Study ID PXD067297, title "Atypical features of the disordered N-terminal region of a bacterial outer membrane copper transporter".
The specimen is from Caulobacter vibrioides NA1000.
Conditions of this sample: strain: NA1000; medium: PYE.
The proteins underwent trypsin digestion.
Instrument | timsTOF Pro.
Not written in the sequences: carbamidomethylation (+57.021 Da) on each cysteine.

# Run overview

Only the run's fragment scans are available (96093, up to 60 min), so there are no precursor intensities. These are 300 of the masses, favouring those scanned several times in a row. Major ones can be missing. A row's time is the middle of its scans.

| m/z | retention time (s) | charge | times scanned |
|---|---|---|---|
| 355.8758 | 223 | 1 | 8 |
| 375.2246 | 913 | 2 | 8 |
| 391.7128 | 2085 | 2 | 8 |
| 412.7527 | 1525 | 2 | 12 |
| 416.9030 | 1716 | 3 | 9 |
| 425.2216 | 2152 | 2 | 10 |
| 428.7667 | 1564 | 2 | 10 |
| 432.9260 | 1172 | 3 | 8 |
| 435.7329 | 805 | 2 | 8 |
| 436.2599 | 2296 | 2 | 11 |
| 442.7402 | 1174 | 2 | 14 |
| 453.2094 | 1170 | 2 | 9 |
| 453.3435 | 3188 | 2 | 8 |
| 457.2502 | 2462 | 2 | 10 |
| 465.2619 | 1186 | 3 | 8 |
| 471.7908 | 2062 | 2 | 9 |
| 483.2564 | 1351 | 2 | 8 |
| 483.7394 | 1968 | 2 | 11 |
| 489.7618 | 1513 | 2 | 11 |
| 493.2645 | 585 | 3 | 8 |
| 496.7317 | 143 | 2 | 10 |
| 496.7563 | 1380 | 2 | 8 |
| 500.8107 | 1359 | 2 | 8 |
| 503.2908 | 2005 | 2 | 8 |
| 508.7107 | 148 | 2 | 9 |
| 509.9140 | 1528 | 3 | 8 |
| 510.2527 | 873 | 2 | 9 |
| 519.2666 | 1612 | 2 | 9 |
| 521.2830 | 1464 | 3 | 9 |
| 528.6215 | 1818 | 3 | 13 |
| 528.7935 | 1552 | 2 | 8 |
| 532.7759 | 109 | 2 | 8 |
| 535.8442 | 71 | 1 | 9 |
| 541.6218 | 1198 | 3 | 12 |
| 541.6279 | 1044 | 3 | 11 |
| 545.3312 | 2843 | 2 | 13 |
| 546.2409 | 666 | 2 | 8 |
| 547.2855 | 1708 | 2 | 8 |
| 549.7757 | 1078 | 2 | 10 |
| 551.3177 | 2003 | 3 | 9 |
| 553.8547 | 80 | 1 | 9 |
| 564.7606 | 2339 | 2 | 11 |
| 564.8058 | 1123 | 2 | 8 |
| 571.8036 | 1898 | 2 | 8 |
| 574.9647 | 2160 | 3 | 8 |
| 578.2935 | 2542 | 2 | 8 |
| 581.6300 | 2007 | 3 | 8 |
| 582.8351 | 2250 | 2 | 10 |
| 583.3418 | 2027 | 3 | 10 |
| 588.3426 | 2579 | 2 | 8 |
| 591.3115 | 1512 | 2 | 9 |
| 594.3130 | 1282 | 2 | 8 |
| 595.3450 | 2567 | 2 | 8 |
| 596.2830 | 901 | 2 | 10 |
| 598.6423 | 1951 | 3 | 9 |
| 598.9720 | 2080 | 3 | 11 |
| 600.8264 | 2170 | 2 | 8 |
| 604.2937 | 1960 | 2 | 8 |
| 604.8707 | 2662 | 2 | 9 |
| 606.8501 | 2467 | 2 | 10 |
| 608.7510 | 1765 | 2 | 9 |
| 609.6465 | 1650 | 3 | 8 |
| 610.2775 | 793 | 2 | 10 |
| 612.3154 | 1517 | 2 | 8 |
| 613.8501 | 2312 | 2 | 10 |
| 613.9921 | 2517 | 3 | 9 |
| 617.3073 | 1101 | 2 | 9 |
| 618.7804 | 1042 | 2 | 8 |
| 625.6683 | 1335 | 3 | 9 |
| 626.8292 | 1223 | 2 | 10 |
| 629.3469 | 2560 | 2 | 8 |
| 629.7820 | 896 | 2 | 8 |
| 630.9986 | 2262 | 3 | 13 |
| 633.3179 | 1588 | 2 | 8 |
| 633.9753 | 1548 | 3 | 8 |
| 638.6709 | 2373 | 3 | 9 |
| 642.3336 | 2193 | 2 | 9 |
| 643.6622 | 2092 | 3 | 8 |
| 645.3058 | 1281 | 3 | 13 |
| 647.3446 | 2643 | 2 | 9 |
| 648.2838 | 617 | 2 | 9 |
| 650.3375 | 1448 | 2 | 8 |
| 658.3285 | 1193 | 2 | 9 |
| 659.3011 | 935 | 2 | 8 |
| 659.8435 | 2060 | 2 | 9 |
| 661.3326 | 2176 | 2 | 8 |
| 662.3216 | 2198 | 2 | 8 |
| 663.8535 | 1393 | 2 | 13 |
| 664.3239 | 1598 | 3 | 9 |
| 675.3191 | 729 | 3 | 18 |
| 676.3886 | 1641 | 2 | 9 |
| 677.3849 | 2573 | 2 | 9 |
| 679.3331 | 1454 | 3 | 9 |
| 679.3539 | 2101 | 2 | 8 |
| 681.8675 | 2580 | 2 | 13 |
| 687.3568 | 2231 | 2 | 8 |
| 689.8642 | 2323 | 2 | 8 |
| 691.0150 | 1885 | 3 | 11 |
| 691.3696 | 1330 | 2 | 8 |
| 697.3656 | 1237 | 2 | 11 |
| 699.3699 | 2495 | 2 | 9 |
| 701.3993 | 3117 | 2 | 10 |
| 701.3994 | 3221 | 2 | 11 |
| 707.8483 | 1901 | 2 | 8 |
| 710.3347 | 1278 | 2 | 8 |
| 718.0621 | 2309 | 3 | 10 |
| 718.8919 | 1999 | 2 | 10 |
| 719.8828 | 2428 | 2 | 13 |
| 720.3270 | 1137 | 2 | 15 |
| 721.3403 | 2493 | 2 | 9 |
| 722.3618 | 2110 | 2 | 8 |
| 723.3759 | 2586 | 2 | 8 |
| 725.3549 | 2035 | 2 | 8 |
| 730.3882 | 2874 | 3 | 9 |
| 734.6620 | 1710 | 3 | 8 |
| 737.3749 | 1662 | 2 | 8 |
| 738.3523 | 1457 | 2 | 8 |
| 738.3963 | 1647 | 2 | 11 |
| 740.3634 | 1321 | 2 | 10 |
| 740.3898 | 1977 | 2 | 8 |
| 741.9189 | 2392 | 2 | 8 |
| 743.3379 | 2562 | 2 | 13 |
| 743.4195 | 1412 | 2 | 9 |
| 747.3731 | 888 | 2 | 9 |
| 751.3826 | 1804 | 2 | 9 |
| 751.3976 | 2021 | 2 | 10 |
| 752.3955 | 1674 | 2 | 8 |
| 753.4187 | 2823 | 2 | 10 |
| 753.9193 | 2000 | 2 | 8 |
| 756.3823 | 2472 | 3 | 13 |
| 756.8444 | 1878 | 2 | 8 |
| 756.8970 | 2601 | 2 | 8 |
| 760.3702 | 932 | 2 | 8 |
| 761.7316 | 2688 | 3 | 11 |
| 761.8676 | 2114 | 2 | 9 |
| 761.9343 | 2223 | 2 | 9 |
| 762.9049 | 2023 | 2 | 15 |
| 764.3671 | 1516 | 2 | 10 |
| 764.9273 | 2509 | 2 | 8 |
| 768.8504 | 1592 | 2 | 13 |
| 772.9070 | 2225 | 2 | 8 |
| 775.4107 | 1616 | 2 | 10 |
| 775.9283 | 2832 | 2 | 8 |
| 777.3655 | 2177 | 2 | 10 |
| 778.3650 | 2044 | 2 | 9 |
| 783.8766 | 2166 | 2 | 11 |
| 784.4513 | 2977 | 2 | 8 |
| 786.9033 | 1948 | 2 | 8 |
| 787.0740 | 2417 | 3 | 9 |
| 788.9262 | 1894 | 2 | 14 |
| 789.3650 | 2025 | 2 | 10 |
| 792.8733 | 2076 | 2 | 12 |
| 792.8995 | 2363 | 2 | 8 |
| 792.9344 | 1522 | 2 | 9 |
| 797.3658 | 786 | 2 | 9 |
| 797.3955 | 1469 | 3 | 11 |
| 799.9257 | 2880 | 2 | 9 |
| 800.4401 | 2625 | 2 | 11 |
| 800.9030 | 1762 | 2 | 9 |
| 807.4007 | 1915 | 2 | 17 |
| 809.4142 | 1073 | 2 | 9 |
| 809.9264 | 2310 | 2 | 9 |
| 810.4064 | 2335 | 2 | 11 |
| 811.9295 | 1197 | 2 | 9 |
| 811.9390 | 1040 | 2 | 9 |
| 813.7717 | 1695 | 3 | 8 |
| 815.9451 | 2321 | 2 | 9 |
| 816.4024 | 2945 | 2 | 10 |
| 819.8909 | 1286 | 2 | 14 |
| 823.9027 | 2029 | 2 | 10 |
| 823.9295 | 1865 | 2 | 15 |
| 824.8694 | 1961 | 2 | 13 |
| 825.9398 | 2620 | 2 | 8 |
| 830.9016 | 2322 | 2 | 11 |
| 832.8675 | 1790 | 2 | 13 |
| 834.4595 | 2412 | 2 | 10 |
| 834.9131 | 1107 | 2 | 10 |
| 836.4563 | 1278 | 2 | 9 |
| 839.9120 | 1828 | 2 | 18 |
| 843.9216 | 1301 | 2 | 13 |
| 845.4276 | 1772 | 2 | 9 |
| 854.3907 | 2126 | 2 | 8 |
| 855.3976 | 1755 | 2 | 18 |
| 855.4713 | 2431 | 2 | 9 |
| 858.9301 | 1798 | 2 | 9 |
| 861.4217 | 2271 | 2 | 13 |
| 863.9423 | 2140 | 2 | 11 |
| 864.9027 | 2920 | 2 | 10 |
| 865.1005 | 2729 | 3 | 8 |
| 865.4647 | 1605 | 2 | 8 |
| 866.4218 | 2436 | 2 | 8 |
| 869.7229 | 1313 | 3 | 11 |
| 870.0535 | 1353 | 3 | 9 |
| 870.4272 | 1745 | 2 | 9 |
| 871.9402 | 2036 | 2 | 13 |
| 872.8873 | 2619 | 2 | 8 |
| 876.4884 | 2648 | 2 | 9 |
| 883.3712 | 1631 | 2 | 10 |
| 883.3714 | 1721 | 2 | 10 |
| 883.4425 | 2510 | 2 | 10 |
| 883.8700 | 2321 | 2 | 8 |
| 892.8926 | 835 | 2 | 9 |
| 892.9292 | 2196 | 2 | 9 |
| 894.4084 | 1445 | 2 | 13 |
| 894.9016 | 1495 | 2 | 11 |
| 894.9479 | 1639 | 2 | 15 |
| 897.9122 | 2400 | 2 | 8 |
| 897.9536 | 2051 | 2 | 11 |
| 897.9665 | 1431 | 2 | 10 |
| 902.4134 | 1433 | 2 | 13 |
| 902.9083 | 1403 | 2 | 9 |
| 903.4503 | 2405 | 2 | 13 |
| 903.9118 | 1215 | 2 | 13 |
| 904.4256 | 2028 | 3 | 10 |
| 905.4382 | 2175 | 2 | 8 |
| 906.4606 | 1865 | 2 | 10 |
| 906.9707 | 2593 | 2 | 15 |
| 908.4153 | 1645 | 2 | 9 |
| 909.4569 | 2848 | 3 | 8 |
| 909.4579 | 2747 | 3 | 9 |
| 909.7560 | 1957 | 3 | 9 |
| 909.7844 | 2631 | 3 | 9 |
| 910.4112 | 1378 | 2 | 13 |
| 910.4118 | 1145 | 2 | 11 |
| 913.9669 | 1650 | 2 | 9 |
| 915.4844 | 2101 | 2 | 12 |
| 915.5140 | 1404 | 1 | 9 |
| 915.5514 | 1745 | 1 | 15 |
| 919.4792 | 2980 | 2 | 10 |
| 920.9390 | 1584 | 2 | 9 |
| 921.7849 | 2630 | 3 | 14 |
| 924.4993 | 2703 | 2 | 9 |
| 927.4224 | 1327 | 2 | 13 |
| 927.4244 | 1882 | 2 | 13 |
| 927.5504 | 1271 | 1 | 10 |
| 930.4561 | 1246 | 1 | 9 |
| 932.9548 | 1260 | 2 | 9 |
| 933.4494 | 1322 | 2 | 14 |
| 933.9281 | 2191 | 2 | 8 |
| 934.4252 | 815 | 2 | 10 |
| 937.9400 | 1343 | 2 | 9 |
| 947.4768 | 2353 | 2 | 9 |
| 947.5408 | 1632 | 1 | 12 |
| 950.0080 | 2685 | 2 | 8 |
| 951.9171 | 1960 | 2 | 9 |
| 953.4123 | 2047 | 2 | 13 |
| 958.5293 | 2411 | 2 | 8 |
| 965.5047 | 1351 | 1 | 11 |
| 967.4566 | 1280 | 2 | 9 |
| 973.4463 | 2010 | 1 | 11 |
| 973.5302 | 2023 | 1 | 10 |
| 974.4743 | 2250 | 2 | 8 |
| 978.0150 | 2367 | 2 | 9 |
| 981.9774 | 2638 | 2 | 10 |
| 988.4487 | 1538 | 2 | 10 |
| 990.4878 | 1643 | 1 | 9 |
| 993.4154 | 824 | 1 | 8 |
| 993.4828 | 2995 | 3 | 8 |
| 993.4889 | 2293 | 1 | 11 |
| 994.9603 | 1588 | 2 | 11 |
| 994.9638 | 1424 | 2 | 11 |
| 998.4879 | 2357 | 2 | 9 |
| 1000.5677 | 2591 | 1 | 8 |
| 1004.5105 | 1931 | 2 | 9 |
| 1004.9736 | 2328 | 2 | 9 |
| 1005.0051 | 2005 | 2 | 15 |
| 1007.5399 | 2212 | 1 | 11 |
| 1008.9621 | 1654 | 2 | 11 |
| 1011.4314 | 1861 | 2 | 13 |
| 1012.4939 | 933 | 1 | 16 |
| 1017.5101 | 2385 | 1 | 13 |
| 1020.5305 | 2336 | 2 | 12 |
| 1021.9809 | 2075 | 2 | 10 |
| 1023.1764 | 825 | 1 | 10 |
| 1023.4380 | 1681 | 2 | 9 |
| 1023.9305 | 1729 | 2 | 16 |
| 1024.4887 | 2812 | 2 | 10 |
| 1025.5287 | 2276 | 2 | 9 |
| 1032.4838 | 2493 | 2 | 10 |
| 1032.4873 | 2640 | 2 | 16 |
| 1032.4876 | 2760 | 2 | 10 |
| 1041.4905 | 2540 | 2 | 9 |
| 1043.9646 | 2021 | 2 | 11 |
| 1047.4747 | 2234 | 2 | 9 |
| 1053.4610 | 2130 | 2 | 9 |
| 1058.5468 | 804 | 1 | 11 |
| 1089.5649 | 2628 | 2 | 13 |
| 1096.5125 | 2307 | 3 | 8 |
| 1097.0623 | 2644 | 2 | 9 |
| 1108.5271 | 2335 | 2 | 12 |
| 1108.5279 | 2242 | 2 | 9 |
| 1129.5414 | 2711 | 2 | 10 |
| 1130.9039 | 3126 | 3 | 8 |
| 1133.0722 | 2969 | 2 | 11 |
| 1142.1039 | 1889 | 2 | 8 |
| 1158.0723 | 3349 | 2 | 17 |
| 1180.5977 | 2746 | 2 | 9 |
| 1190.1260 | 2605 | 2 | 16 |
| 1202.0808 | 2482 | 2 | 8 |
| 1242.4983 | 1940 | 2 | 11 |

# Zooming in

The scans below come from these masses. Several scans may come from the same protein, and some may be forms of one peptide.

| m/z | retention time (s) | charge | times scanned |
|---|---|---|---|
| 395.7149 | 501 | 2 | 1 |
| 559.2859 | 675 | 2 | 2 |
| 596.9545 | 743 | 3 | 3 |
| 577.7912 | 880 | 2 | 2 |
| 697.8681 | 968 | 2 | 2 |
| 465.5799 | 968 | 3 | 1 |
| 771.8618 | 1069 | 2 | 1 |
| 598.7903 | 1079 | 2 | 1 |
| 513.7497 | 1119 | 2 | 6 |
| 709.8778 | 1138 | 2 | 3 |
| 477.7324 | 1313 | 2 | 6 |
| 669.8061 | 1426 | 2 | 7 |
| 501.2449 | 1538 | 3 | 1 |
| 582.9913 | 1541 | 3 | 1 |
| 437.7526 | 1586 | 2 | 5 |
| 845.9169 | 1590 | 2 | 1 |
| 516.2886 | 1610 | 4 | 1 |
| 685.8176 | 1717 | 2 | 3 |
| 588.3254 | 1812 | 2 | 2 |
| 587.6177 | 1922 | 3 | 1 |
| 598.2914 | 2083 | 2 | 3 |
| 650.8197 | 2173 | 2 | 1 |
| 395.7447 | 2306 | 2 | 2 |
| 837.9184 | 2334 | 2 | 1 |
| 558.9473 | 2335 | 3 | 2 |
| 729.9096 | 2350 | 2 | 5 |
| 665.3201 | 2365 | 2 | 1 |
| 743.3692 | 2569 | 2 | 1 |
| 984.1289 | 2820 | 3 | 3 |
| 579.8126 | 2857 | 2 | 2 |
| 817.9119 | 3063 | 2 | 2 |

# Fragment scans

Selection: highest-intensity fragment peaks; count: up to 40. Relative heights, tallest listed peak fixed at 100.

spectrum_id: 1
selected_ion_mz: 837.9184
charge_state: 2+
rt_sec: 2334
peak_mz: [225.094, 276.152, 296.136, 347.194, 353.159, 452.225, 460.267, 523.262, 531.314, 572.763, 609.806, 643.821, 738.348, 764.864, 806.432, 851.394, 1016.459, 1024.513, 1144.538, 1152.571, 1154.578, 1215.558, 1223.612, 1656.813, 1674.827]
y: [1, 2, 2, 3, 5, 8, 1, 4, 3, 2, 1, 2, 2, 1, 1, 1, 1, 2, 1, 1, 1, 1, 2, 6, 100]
Best hit: SHAGVAQSMFQALAEK
Conf.: 0.99
Annotation: 276.152 y2 | 347.194 y3 | 531.314 y5 | 806.432 y7 | 1024.513 y9 | 1152.571 y10 | 1223.612 y11 | 225.094 b2 | 296.136 b3 | 353.159 b4 | 452.225 b5 | 523.262 b6 | 738.348 b8 | 1016.459 b10 | 572.763 b11^2+ | 1215.558 b12 | 764.864 b15^2+ | 851.394 b9-H2O | 1674.827 precursor

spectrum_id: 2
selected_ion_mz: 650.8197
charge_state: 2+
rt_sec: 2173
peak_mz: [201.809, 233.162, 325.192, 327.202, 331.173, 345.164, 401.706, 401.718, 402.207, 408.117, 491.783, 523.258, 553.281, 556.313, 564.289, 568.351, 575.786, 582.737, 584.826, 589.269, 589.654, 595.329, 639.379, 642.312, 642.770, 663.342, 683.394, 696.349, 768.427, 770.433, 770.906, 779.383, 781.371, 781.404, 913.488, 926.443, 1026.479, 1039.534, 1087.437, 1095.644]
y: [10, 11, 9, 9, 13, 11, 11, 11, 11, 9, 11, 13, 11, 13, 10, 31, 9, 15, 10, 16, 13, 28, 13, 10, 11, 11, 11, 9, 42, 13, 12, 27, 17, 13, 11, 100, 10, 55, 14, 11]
Best hit: no reliable match

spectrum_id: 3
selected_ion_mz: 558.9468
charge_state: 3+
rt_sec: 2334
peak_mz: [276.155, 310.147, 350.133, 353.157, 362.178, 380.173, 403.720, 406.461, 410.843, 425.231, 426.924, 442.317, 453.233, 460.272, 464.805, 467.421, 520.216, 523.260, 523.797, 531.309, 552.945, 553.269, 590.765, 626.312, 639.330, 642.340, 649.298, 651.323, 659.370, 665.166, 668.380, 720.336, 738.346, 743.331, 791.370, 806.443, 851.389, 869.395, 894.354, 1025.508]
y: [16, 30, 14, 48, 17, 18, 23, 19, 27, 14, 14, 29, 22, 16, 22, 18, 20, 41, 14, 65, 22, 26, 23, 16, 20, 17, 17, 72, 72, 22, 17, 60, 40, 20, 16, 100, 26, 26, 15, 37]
The same neutral mass as scan 1, in a different charge state and at about the same time. Recurring here: scan 1's b4, b6, b8, y2, y5 and y7.
Best hit: SHAGVAQSMFQALAEK
Conf.: 0.99
Annotation: 276.155 y2 | 460.272 y4 | 531.309 y5 | 659.370 y6 | 806.443 y7 | 403.720 y7^2+ | 353.157 b4 | 523.260 b6 | 651.323 b7 | 738.346 b8 | 869.395 b9 | 642.340 y6-NH3 | 720.336 b8-H2O | 851.389 b9-H2O | 552.945 precursor-H2O^3+ | 553.269 precursor-NH3^3+

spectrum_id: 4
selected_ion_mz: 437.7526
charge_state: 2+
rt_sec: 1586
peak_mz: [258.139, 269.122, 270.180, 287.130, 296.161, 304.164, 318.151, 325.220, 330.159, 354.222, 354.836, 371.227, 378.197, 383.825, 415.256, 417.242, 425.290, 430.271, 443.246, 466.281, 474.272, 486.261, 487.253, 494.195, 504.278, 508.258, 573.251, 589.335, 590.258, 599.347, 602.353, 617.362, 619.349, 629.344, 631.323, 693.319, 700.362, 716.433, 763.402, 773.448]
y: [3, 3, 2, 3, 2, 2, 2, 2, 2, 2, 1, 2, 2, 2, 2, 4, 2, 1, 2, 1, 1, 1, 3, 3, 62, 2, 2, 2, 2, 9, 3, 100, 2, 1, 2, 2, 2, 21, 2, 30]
Best hit: TGVLSIER
Conf.: 0.99
Annotation: 304.164 y2 | 417.242 y3 | 504.278 y4 | 617.362 y5 | 716.433 y6 | 773.448 y7 | 371.227 b4 | 287.130 y2-NH3 | 486.261 y4-H2O | 487.253 y4-NH3 | 599.347 y5-H2O | 270.180 int GVL | 443.246 int LSIE

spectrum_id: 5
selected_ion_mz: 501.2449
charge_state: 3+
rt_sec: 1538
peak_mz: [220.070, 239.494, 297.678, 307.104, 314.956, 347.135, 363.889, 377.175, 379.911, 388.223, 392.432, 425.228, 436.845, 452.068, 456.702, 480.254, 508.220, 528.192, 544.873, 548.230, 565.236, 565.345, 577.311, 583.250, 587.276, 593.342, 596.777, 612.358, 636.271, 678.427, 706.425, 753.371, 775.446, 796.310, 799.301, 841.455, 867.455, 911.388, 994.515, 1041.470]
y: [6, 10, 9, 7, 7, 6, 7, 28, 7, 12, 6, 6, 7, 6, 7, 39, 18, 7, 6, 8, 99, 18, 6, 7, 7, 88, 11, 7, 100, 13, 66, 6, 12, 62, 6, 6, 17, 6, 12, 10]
Best hit: unknown

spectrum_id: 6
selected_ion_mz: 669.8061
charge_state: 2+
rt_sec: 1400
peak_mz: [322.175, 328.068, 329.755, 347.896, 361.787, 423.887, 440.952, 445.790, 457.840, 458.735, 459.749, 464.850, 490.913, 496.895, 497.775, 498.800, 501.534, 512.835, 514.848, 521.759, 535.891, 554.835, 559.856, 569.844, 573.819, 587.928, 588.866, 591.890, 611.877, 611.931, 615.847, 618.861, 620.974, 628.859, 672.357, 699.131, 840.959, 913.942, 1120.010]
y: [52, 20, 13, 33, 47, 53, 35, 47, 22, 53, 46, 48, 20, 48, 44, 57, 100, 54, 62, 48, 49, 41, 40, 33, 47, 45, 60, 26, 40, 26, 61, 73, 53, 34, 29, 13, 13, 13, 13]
Best hit: unknown

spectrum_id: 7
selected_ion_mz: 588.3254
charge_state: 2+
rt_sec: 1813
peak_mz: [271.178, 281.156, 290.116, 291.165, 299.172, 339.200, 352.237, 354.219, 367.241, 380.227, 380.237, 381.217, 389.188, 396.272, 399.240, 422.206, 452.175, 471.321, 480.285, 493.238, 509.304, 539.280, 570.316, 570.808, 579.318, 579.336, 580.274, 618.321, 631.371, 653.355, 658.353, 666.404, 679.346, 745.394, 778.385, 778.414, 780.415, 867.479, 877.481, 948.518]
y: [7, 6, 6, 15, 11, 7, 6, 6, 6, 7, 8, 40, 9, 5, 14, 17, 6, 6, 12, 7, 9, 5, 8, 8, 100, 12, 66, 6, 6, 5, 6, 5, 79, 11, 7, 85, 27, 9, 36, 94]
Best hit: QVAVVVSAMSGK
Conf.: 0.99
Annotation: 291.165 y3 | 422.206 y4 | 493.238 y5 | 580.274 y6 | 679.346 y7 | 778.414 y8 | 877.481 y9 | 948.518 y10 | 299.172 b3 | 281.156 b3-H2O | 380.227 b4-H2O | 381.217 b4-NH3 | 480.285 b5-NH3 | 867.479 b9-H2O | 271.178 a3 | 579.318 precursor-H2O^2+ | 290.116 int SAM | 389.188 int VSAM

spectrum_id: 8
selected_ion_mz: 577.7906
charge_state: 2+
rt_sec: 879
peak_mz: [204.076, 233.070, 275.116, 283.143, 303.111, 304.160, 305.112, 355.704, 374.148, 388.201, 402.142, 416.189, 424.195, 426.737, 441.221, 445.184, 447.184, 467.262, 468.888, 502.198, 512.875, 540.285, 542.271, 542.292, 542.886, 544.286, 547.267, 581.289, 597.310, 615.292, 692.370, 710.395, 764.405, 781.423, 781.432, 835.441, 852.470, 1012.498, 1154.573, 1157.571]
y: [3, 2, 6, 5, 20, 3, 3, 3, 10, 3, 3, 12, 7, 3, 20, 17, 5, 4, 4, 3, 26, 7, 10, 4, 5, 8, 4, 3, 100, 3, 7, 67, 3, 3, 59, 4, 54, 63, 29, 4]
Best hit: AACAALGVHER
Conf.: 0.99
Annotation: 304.160 y2 | 441.221 y3 | 540.285 y4 | 597.310 y5 | 710.395 y6 | 355.704 y6^2+ | 781.432 y7 | 852.470 y8 | 426.737 y8^2+ | 1012.498 y9 | 542.271 y10^2+ | 303.111 b3 | 374.148 b4 | 445.184 b5 | 615.292 b7 | 424.195 y3-NH3 | 764.405 y7-NH3 | 835.441 y8-NH3 | 275.116 a3 | 1154.573 precursor

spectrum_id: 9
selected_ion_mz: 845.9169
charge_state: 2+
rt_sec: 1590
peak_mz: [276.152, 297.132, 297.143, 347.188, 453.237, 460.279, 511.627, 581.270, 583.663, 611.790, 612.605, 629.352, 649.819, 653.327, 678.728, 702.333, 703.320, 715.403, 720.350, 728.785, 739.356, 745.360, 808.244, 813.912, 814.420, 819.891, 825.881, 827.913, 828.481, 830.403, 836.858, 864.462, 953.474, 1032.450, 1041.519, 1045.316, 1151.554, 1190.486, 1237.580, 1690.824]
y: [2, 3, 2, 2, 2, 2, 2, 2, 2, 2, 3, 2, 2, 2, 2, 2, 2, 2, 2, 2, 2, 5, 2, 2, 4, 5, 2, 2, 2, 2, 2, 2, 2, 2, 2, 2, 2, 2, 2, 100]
Relative to scan 1, the neutral mass is about 16.00 Da heavier. The peaks in common include scan 1's y2 and y3. Shifted by that mass: that scan's b10 to 1032.450.
Best hit: SHAGVAQSM[Oxidation]FQALAEK
Conf.: 0.90
Annotation: 276.152 y2 | 347.188 y3 | 460.279 y4 | 953.474 y8 | 1032.450 b10 | 1151.554 y10-NH3 | 611.790 y11-NH3^2+ | 720.350 b8-H2O | 813.912 precursor-CH4SO^2+

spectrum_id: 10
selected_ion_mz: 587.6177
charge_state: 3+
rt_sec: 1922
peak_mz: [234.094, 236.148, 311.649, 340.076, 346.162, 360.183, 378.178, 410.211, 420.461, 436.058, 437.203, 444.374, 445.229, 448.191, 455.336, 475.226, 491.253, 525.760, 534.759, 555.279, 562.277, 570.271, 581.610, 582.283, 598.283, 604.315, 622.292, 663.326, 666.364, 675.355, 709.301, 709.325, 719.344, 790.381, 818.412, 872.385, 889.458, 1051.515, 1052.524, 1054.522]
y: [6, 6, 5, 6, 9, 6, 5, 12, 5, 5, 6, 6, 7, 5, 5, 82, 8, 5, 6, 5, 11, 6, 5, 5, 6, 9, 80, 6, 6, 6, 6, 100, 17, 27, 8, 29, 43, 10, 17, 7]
Best hit: APGAHGAIDVYSFGADGR
Conf.: 0.90
Annotation: 475.226 y5 | 622.292 y6 | 311.649 y6^2+ | 709.325 y7 | 872.385 y8 | 562.277 b7 | 675.355 b8 | 790.381 b9 | 889.458 b10 | 445.229 b10^2+ | 1052.524 b11 | 570.271 b12^2+ | 346.162 y7-H2O^2+ | 663.326 b14-H2O^2+ | 581.610 precursor-H2O^3+

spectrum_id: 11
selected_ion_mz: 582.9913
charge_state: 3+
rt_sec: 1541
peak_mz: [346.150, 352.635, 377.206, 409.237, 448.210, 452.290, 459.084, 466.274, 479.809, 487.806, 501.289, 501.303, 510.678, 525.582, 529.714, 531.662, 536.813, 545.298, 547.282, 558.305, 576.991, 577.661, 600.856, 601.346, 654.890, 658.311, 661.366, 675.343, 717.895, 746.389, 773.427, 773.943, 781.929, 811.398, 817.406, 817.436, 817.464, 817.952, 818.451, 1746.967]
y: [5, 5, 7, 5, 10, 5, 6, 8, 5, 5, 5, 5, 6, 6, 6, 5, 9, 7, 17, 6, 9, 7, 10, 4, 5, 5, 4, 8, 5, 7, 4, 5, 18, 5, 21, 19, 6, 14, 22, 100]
Best hit: LAELRPHLAAQVEGSR
Conf.: 0.99
Annotation: 448.210 y4 | 547.282 y5 | 675.343 y6 | 746.389 y7 | 817.406 y8 | 781.929 y14^2+ | 817.436 y15^2+ | 545.298 y15^3+ | 817.464 b7 | 409.237 b7^2+ | 501.303 b9^2+ | 536.813 b10^2+ | 600.856 b11^2+ | 658.311 y6-NH3 | 576.991 precursor-H2O^3+ | 1746.967 precursor

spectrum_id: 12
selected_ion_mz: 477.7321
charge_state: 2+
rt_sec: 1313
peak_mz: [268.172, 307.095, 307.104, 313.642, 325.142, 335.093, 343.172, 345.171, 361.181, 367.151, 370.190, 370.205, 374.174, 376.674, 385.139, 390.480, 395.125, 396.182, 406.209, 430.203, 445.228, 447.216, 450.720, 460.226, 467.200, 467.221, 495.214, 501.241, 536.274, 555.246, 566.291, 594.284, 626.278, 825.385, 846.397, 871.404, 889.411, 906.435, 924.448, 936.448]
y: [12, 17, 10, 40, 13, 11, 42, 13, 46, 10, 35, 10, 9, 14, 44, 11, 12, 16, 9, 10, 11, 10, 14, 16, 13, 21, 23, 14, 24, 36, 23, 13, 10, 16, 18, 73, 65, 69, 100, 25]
Best hit: no reliable match

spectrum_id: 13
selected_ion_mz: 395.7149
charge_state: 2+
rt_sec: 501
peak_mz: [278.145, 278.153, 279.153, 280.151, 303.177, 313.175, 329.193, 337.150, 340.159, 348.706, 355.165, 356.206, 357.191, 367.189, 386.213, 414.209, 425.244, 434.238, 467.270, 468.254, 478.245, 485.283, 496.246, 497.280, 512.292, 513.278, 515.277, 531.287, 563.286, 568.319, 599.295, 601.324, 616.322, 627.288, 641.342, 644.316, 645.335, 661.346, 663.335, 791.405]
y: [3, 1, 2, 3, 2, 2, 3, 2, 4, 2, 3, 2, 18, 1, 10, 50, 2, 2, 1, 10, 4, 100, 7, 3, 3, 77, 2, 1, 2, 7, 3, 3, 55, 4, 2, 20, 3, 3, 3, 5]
Best hit: RAEGVMK
Conf.: 0.95
Annotation: 278.153 y2 | 434.238 y4 | 563.286 y5 | 357.191 b3 | 414.209 b4 | 513.278 b5 | 644.316 b6 | 340.159 b3-NH3 | 496.246 b5-NH3 | 627.288 b6-NH3 | 329.193 a3 | 386.213 a4 | 485.283 a5 | 616.322 a6

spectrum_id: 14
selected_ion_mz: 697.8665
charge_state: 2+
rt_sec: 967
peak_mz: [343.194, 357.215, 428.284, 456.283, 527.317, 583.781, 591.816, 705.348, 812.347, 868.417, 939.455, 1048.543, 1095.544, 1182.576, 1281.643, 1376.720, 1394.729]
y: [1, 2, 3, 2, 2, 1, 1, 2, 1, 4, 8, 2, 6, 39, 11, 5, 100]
Best hit: IVSGVAYSRDEAK
Conf.: 0.99
Annotation: 705.348 y6 | 868.417 y7 | 939.455 y8 | 1095.544 y10 | 1182.576 y11 | 1281.643 y12 | 357.215 b4 | 456.283 b5 | 527.317 b6 | 1048.543 b10 | 428.284 a5 | 1394.729 precursor

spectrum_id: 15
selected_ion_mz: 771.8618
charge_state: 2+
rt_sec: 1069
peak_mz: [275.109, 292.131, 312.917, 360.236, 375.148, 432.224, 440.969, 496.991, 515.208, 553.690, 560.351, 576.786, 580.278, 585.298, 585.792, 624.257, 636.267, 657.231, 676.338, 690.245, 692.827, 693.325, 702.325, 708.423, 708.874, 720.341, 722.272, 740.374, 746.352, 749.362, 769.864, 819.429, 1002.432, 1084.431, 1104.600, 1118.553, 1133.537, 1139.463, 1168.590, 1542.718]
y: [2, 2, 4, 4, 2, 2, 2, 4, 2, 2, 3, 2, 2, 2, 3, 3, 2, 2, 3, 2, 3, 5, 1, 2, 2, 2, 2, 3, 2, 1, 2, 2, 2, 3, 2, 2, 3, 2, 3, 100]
Best hit: SADTANM[Oxidation]EFTVGKR
Conf.: 0.90
Annotation: 360.236 y3 | 560.351 y5 | 1168.590 y10 | 692.827 y12^2+ | 375.148 b4 | 1084.431 b10 | 819.429 y7-NH3 | 690.245 b7-NH3 | 1542.718 precursor

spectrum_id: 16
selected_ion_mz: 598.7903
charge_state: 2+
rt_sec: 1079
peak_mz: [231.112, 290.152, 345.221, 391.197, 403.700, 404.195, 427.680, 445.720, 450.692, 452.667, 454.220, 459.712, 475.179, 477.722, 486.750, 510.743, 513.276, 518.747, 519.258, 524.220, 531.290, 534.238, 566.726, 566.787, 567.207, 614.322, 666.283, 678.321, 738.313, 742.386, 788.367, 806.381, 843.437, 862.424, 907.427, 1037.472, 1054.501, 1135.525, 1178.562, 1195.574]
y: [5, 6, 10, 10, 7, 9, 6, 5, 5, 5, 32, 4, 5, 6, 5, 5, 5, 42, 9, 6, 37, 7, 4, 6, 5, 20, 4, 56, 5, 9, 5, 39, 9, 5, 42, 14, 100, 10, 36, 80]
Best hit: AAFTQM[Oxidation]GEAVR
Conf.: 0.99
Annotation: 345.221 y3 | 531.290 y5 | 678.321 y6 | 806.381 y7 | 403.700 y7^2+ | 907.427 y8 | 454.220 y8^2+ | 1054.501 y9 | 290.152 b3 | 391.197 b4 | 519.258 b5 | 666.283 b6 | 513.276 y5-H2O | 614.322 y6-CH4SO | 742.386 y7-CH4SO | 788.367 y7-H2O | 843.437 y8-CH4SO | 1037.472 y9-NH3 | 518.747 y9-H2O^2+ | 566.787 precursor-CH4SO^2+ | 524.220 int FTQM[Oxidation]

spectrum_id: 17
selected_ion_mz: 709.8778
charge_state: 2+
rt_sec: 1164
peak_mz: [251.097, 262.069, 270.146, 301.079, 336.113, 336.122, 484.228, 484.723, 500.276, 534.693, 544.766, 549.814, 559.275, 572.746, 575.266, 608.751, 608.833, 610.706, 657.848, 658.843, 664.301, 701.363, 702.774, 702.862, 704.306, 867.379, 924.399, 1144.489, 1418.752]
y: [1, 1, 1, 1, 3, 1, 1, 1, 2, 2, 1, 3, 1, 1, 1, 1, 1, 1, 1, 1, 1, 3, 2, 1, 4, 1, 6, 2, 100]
Best hit: SYNLNRPSAAVAR
Conf.: 0.50
Annotation: 657.848 y12-NH3^2+ | 701.363 precursor-NH3^2+ | 1418.752 precursor

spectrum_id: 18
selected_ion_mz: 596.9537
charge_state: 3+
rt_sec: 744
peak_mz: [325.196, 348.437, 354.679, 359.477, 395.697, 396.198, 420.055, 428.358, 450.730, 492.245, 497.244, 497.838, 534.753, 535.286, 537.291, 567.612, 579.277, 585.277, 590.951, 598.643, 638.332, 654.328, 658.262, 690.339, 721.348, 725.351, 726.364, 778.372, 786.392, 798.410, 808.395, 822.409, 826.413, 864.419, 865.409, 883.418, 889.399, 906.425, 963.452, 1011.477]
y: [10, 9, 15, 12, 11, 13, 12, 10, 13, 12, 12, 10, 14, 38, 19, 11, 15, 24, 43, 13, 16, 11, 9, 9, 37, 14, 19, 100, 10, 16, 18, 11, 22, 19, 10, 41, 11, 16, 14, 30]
Best hit: unidentified

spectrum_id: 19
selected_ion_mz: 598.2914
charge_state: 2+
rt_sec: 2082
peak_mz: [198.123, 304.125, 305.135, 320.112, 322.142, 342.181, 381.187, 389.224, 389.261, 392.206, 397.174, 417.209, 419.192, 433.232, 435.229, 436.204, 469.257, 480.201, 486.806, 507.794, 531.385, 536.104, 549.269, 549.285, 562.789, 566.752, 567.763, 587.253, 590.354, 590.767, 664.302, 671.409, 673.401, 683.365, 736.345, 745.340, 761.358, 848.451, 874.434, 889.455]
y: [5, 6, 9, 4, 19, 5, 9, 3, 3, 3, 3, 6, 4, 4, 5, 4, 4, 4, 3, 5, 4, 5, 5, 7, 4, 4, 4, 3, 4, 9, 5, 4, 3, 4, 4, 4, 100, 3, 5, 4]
Best hit: GYTIPDLTCR
Conf.: 0.99
Annotation: 436.204 y3 | 549.285 y4 | 664.302 y5 | 761.358 y6 | 381.187 y6^2+ | 874.434 y7 | 322.142 b3 | 435.229 b4 | 304.125 b3-H2O | 417.209 b4-H2O | 587.253 int PDLTC

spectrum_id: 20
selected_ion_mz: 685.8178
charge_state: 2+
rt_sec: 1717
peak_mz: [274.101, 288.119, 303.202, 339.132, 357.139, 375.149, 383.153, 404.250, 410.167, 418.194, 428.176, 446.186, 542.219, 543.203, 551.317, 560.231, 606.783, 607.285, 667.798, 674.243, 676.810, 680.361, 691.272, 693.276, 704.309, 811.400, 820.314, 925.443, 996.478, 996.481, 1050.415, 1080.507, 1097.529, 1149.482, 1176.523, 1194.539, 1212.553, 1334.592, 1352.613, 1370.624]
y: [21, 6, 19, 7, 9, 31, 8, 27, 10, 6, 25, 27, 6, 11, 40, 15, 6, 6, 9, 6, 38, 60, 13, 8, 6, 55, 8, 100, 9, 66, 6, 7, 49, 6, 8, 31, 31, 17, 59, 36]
Relative to scan 15, this peptide measures about 172.09 Da lighter. Recurring here: scan 15's b4. Moved by the same mass, divided by the ion's charge: scan 15's y10 to 996.481 (y9 here), y12^2+ to 606.783 (y11^2+ here).
Best hit: SADTANMEFTVGK
Conf.: 0.99
Annotation: 303.202 y3 | 404.250 y4 | 551.317 y5 | 680.361 y6 | 811.400 y7 | 925.443 y8 | 996.481 y9 | 1097.529 y10 | 1212.553 y11 | 606.783 y11^2+ | 274.101 b3 | 375.149 b4 | 446.186 b5 | 560.231 b6 | 691.272 b7 | 820.314 b8 | 1080.507 y10-NH3 | 1194.539 y11-H2O | 357.139 b4-H2O | 428.176 b5-H2O | 542.219 b6-H2O | 543.203 b6-NH3 | 674.243 b7-NH3 | 1050.415 b10-H2O | 1149.482 b11-H2O | 418.194 a5 | 676.810 precursor-H2O^2+ | 1370.624 precursor | 288.119 int ADT | 607.285 y11^2+ M+1

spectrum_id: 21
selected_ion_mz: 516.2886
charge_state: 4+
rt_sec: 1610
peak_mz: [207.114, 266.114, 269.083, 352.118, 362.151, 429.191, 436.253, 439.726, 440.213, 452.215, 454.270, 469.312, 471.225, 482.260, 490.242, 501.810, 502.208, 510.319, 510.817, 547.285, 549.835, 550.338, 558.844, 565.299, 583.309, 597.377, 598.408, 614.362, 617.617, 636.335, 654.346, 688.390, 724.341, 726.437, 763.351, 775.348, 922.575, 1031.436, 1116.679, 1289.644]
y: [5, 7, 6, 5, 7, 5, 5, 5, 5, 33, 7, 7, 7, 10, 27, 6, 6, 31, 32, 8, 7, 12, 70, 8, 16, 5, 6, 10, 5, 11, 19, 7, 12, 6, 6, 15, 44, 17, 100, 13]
Best hit: EATPALAYEPPPVEKPKPK
Conf.: 0.90
Annotation: 469.312 y4 | 922.575 y8 | 510.319 y9^2+ | 1116.679 y10 | 558.844 y10^2+ | 583.309 b6 | 654.346 b7 | 501.810 y9-NH3^2+ | 549.835 y10-H2O^2+ | 614.362 y11-H2O^2+ | 452.215 b5-H2O | 565.299 b6-H2O | 636.335 b7-H2O | 510.817 y9^2+ M+1

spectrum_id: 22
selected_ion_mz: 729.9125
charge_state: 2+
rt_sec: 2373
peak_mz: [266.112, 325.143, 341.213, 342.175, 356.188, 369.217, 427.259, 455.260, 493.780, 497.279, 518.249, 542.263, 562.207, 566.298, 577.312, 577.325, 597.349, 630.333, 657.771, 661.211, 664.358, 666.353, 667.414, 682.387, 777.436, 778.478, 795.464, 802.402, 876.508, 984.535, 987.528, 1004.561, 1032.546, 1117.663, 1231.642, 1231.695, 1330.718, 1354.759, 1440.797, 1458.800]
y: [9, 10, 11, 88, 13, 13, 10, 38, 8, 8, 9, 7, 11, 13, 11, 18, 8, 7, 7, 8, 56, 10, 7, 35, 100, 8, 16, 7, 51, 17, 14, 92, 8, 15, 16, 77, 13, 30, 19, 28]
Best hit: NINIQVISTSEIK
Conf.: 0.99
Annotation: 577.325 y5 | 664.358 y6 | 777.436 y7 | 876.508 y8 | 1004.561 y9 | 1117.663 y10 | 1231.695 y11 | 342.175 b3 | 455.260 b4 | 682.387 b6 | 795.464 b7 | 987.528 y9-NH3 | 493.780 y9-H2O^2+ | 566.298 b5-NH3

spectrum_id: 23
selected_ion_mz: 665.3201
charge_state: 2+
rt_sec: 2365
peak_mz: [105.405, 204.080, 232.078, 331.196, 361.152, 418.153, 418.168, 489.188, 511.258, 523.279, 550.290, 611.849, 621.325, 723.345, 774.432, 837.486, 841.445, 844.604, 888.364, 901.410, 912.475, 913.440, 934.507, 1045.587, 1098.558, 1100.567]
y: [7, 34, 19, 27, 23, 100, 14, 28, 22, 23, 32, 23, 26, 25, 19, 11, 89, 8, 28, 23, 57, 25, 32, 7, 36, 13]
Best hit: CAWAYYLASPK
Conf.: 0.90
Annotation: 331.196 y3 | 841.445 y7 | 912.475 y8 | 1098.558 y9 | 232.078 b2 | 418.153 b3 | 489.188 b4 | 204.080 a2

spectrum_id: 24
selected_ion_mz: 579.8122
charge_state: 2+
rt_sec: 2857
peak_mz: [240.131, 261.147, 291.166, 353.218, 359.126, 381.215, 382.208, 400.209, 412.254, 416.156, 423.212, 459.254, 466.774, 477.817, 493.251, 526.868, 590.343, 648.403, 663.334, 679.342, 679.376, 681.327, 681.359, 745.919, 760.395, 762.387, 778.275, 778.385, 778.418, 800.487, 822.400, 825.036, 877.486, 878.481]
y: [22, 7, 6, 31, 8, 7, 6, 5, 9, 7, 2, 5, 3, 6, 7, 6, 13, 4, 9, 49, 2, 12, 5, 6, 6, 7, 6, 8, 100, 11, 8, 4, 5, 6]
Against scan 7, this peptide measures about 17.03 Da lighter. Shared peaks include scan 7's y3, y7, y8 and y9.
Best hit: [Gln->pyro-Glu]-QVAVVVSAMSGK
Conf.: 0.90
Annotation: 291.166 y3 | 493.251 y5 | 679.342 y7 | 778.418 y8 | 877.486 y9 | 381.215 b4 | 760.395 y8-H2O | 353.218 a4

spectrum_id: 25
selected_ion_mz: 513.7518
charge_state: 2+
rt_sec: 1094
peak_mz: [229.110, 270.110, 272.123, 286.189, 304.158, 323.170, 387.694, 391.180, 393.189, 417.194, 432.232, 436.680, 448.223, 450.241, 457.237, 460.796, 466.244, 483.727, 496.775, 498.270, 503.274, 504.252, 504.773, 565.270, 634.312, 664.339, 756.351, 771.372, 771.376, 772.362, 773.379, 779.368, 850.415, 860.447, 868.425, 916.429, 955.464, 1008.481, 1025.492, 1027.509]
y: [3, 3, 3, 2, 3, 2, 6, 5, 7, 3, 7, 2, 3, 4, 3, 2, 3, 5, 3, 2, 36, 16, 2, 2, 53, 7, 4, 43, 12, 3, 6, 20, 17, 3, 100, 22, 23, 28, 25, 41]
Best hit: ASPHMAAWR
Conf.: 0.99
Annotation: 432.232 y3 | 503.274 y4 | 634.312 y5 | 771.372 y6 | 868.425 y7 | 955.464 y8 | 393.189 b4

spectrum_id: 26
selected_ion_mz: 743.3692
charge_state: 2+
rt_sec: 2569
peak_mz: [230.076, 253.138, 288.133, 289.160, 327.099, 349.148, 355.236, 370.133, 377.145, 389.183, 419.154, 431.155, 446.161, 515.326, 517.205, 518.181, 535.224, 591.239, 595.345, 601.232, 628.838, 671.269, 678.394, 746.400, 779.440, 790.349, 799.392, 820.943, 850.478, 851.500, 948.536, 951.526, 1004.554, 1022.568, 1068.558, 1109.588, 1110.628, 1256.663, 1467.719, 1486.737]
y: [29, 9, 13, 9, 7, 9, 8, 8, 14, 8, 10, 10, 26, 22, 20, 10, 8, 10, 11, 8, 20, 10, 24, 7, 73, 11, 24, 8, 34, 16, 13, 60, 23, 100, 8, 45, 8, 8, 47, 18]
Best hit: RCAWAYYLASPK
Conf.: 0.55
Annotation: 515.326 y5 | 678.394 y6 | 790.349 b6-H2O

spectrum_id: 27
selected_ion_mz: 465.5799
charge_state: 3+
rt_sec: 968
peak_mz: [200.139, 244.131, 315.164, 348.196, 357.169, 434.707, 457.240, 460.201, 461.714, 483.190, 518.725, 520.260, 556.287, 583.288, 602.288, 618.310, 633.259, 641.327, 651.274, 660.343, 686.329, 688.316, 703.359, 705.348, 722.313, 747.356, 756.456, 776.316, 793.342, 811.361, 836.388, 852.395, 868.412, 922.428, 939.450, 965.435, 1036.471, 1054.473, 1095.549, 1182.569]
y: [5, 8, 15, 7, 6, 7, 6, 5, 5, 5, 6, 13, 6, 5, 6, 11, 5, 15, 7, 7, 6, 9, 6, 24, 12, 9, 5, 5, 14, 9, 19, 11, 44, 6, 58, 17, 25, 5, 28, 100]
The same neutral mass as scan 14, at another charge and at about the same time. Shared peaks include that scan's y6, y7, y8, y10 and y11.
Best hit: IVSGVAYSRDEAK
Conf.: 0.99
Annotation: 618.310 y5 | 705.348 y6 | 868.412 y7 | 434.707 y7^2+ | 939.450 y8 | 1095.549 y10 | 1182.569 y11 | 641.327 y12^2+ | 200.139 y2-H2O | 688.316 y6-NH3 | 922.428 y8-NH3 | 461.714 y8-NH3^2+ | 583.288 y11-NH3^2+ | 315.164 int SGVA

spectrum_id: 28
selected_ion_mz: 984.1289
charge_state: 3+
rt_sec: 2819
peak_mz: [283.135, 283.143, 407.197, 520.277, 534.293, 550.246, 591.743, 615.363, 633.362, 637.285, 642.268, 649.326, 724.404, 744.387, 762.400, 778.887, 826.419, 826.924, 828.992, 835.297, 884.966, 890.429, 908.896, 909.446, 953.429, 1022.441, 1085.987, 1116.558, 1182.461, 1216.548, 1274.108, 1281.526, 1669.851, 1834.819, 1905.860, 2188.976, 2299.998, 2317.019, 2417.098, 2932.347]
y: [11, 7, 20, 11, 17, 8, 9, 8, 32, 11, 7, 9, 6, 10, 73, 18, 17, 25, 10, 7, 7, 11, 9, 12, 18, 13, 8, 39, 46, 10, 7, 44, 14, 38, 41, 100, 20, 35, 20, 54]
Best hit: VLSSFVEPGEAPGQGTIVCDEEEIMEK
Conf.: 0.90
Annotation: 407.197 y3 | 520.277 y4 | 649.326 y5 | 1022.441 y8 | 1182.461 y9 | 591.743 y9^2+ | 1281.526 y10 | 1834.819 y16 | 1905.860 y17 | 953.429 y17^2+ | 2188.976 y20 | 2417.098 y22 | 534.293 b5 | 633.362 b6 | 762.400 b7 | 1116.558 b11 | 1669.851 b17 | 908.896 y16-H2O^2+ | 1085.987 y20-H2O^2+ | 2299.998 y21-H2O | 744.387 b7-H2O | 283.143 int PGQ

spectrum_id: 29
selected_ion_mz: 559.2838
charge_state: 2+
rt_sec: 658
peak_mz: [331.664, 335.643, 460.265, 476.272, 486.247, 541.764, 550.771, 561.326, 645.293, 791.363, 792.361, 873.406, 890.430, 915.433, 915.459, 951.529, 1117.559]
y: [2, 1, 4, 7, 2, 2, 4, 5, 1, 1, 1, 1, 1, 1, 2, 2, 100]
Best hit: NLVESDRER
Conf.: 0.90
Annotation: 460.265 y3 | 331.664 y5^2+ | 791.363 y6 | 890.430 y7 | 645.293 y5-NH3 | 873.406 y7-NH3 | 550.771 precursor-NH3^2+ | 1117.559 precursor

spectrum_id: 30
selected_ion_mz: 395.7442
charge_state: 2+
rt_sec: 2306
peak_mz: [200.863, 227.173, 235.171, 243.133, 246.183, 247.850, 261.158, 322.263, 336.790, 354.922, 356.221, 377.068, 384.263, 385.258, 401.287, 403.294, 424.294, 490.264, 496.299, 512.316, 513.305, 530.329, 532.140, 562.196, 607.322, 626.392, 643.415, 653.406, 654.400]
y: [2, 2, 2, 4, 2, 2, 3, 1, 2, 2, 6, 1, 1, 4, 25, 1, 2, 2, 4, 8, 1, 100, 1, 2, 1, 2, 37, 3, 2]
Best hit: IFALAAKG
Conf.: 0.50
Annotation: 530.329 y6 | 261.158 b2 | 513.305 y6-NH3 | 384.263 int LAAK

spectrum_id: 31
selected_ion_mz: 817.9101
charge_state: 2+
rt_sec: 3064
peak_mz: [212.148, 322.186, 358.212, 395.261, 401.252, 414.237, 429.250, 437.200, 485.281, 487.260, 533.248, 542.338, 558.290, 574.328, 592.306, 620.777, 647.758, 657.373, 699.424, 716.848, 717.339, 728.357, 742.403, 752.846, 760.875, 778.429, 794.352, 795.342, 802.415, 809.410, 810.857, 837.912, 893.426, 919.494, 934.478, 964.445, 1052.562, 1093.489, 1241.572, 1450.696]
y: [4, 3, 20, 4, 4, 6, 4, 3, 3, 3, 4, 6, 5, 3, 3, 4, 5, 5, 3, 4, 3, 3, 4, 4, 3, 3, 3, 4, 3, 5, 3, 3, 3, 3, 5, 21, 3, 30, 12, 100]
Best hit: ALPLFEAVNDGAFDR
Conf.: 0.90
Annotation: 794.352 y7 | 893.426 y8 | 964.445 y9 | 1093.489 y10 | 620.777 y11^2+ | 1450.696 y13 | 395.261 b4 | 542.338 b5 | 742.403 b7 | 716.848 y13-H2O^2+ | 717.339 y13-NH3^2+ | 809.410 precursor-NH3^2+ | 358.212 int PLF | 558.290 int PLFEA

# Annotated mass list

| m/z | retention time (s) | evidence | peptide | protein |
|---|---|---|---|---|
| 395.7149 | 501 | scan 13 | RAEGVMK | Polyketide cyclase-dehydrase/lipid transport protein (A0A0H3C5J0) |
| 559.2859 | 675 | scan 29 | NLVESDRER | flmH |
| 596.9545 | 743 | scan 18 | not assigned | - |
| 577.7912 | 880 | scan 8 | AACAALGVHER | Antibiotic biosynthesis monooxygenase family protein (A0A0H3C5D2) |
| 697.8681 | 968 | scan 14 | IVSGVAYSRDEAK | Aspartokinase (A0A0H3C6R1) |
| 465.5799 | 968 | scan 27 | IVSGVAYSRDEAK | Aspartokinase (A0A0H3C6R1) |
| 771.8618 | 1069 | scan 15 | SADTANM[Oxidation]EFTVGKR | Aspartokinase (A0A0H3C6R1) |
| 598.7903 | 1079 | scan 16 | AAFTQM[Oxidation]GEAVR | Polyketide cyclase-dehydrase/lipid transport protein (A0A0H3C5J0) |
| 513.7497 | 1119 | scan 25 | ASPHMAAWR | Antibiotic biosynthesis monooxygenase family protein (A0A0H3C5D2) |
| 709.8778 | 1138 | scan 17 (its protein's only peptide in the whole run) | SYNLNRPSAAVAR (uncertain) | Cytosine-specific methyltransferase (A0A0H3C5I3), if the peptide is right (rests on one peptide) |
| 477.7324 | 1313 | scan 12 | not assigned | - |
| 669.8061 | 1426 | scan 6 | not assigned | - |
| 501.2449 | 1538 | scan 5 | not assigned | - |
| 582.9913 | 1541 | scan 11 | LAELRPHLAAQVEGSR | Antibiotic biosynthesis monooxygenase family protein (A0A0H3C5D2) |
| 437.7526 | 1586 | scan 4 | TGVLSIER | Acetolactate synthase small subunit (A0A0H3CBE5) |
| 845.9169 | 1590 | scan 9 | SHAGVAQSM[Oxidation]FQALAEK | Aspartokinase (A0A0H3C6R1) |
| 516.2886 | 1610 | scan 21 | EATPALAYEPPPVEKPKPK | Uncharacterized protein (A0A0H3IA83) |
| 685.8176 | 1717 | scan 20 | SADTANMEFTVGK | Aspartokinase (A0A0H3C6R1) |
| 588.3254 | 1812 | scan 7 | QVAVVVSAMSGK | Aspartokinase (A0A0H3C6R1) |
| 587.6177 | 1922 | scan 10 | APGAHGAIDVYSFGADGR | Type II secretion system core protein G (A0A0H3C653) |
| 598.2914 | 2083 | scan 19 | GYTIPDLTCR | flmH |
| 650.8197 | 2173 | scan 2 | not assigned | - |
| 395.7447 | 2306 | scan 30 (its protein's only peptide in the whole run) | IFALAAKG (uncertain) | Thiol:disulfide interchange protein dsbA (A0A0H3C4F0), if the peptide is right (rests on one peptide) |
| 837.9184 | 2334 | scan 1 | SHAGVAQSMFQALAEK | Aspartokinase (A0A0H3C6R1) |
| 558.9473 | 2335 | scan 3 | SHAGVAQSMFQALAEK | Aspartokinase (A0A0H3C6R1) |
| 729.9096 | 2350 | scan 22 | NINIQVISTSEIK | Aspartokinase (A0A0H3C6R1) |
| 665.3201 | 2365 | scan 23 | CAWAYYLASPK | flmH |
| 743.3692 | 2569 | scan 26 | RCAWAYYLASPK (uncertain) | flmH, if the peptide is right |
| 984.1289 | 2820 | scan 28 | VLSSFVEPGEAPGQGTIVCDEEEIMEK | Aspartokinase (A0A0H3C6R1) |
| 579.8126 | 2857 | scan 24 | [Gln->pyro-Glu]-QVAVVVSAMSGK | Aspartokinase (A0A0H3C6R1) |
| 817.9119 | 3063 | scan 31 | ALPLFEAVNDGAFDR | ftrB |

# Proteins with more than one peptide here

- Scans 1, 3, 7, 9, 14, 15, 20, 22, 24, 27 and 28: 7 peptides of Aspartokinase (CCNA_00886, A0A0H3C6R1). These scans cover residues 35-46, 232-258, 260-272, 309-322 and 361-389 of its 415 residues.
- Scans 8, 11 and 25: 3 peptides of Antibiotic biosynthesis monooxygenase family protein (CCNA_00194, A0A0H3C5D2). These scans cover residues 16-31 and 68-87 of its 100 residues.
- Scans 13 and 16: 2 peptides of Polyketide cyclase-dehydrase/lipid transport protein (CCNA_00493, A0A0H3C5J0). These scans cover residues 37-43 and 128-138 of its 153 residues.
- Scans 19, 23 and 29: 3 peptides of Acetyltransferase flmH (flmH, A0A0H3C854). These scans cover residues 8-16, 81-91 and 182-191 of its 193 residues. Scan 26 may belong here too.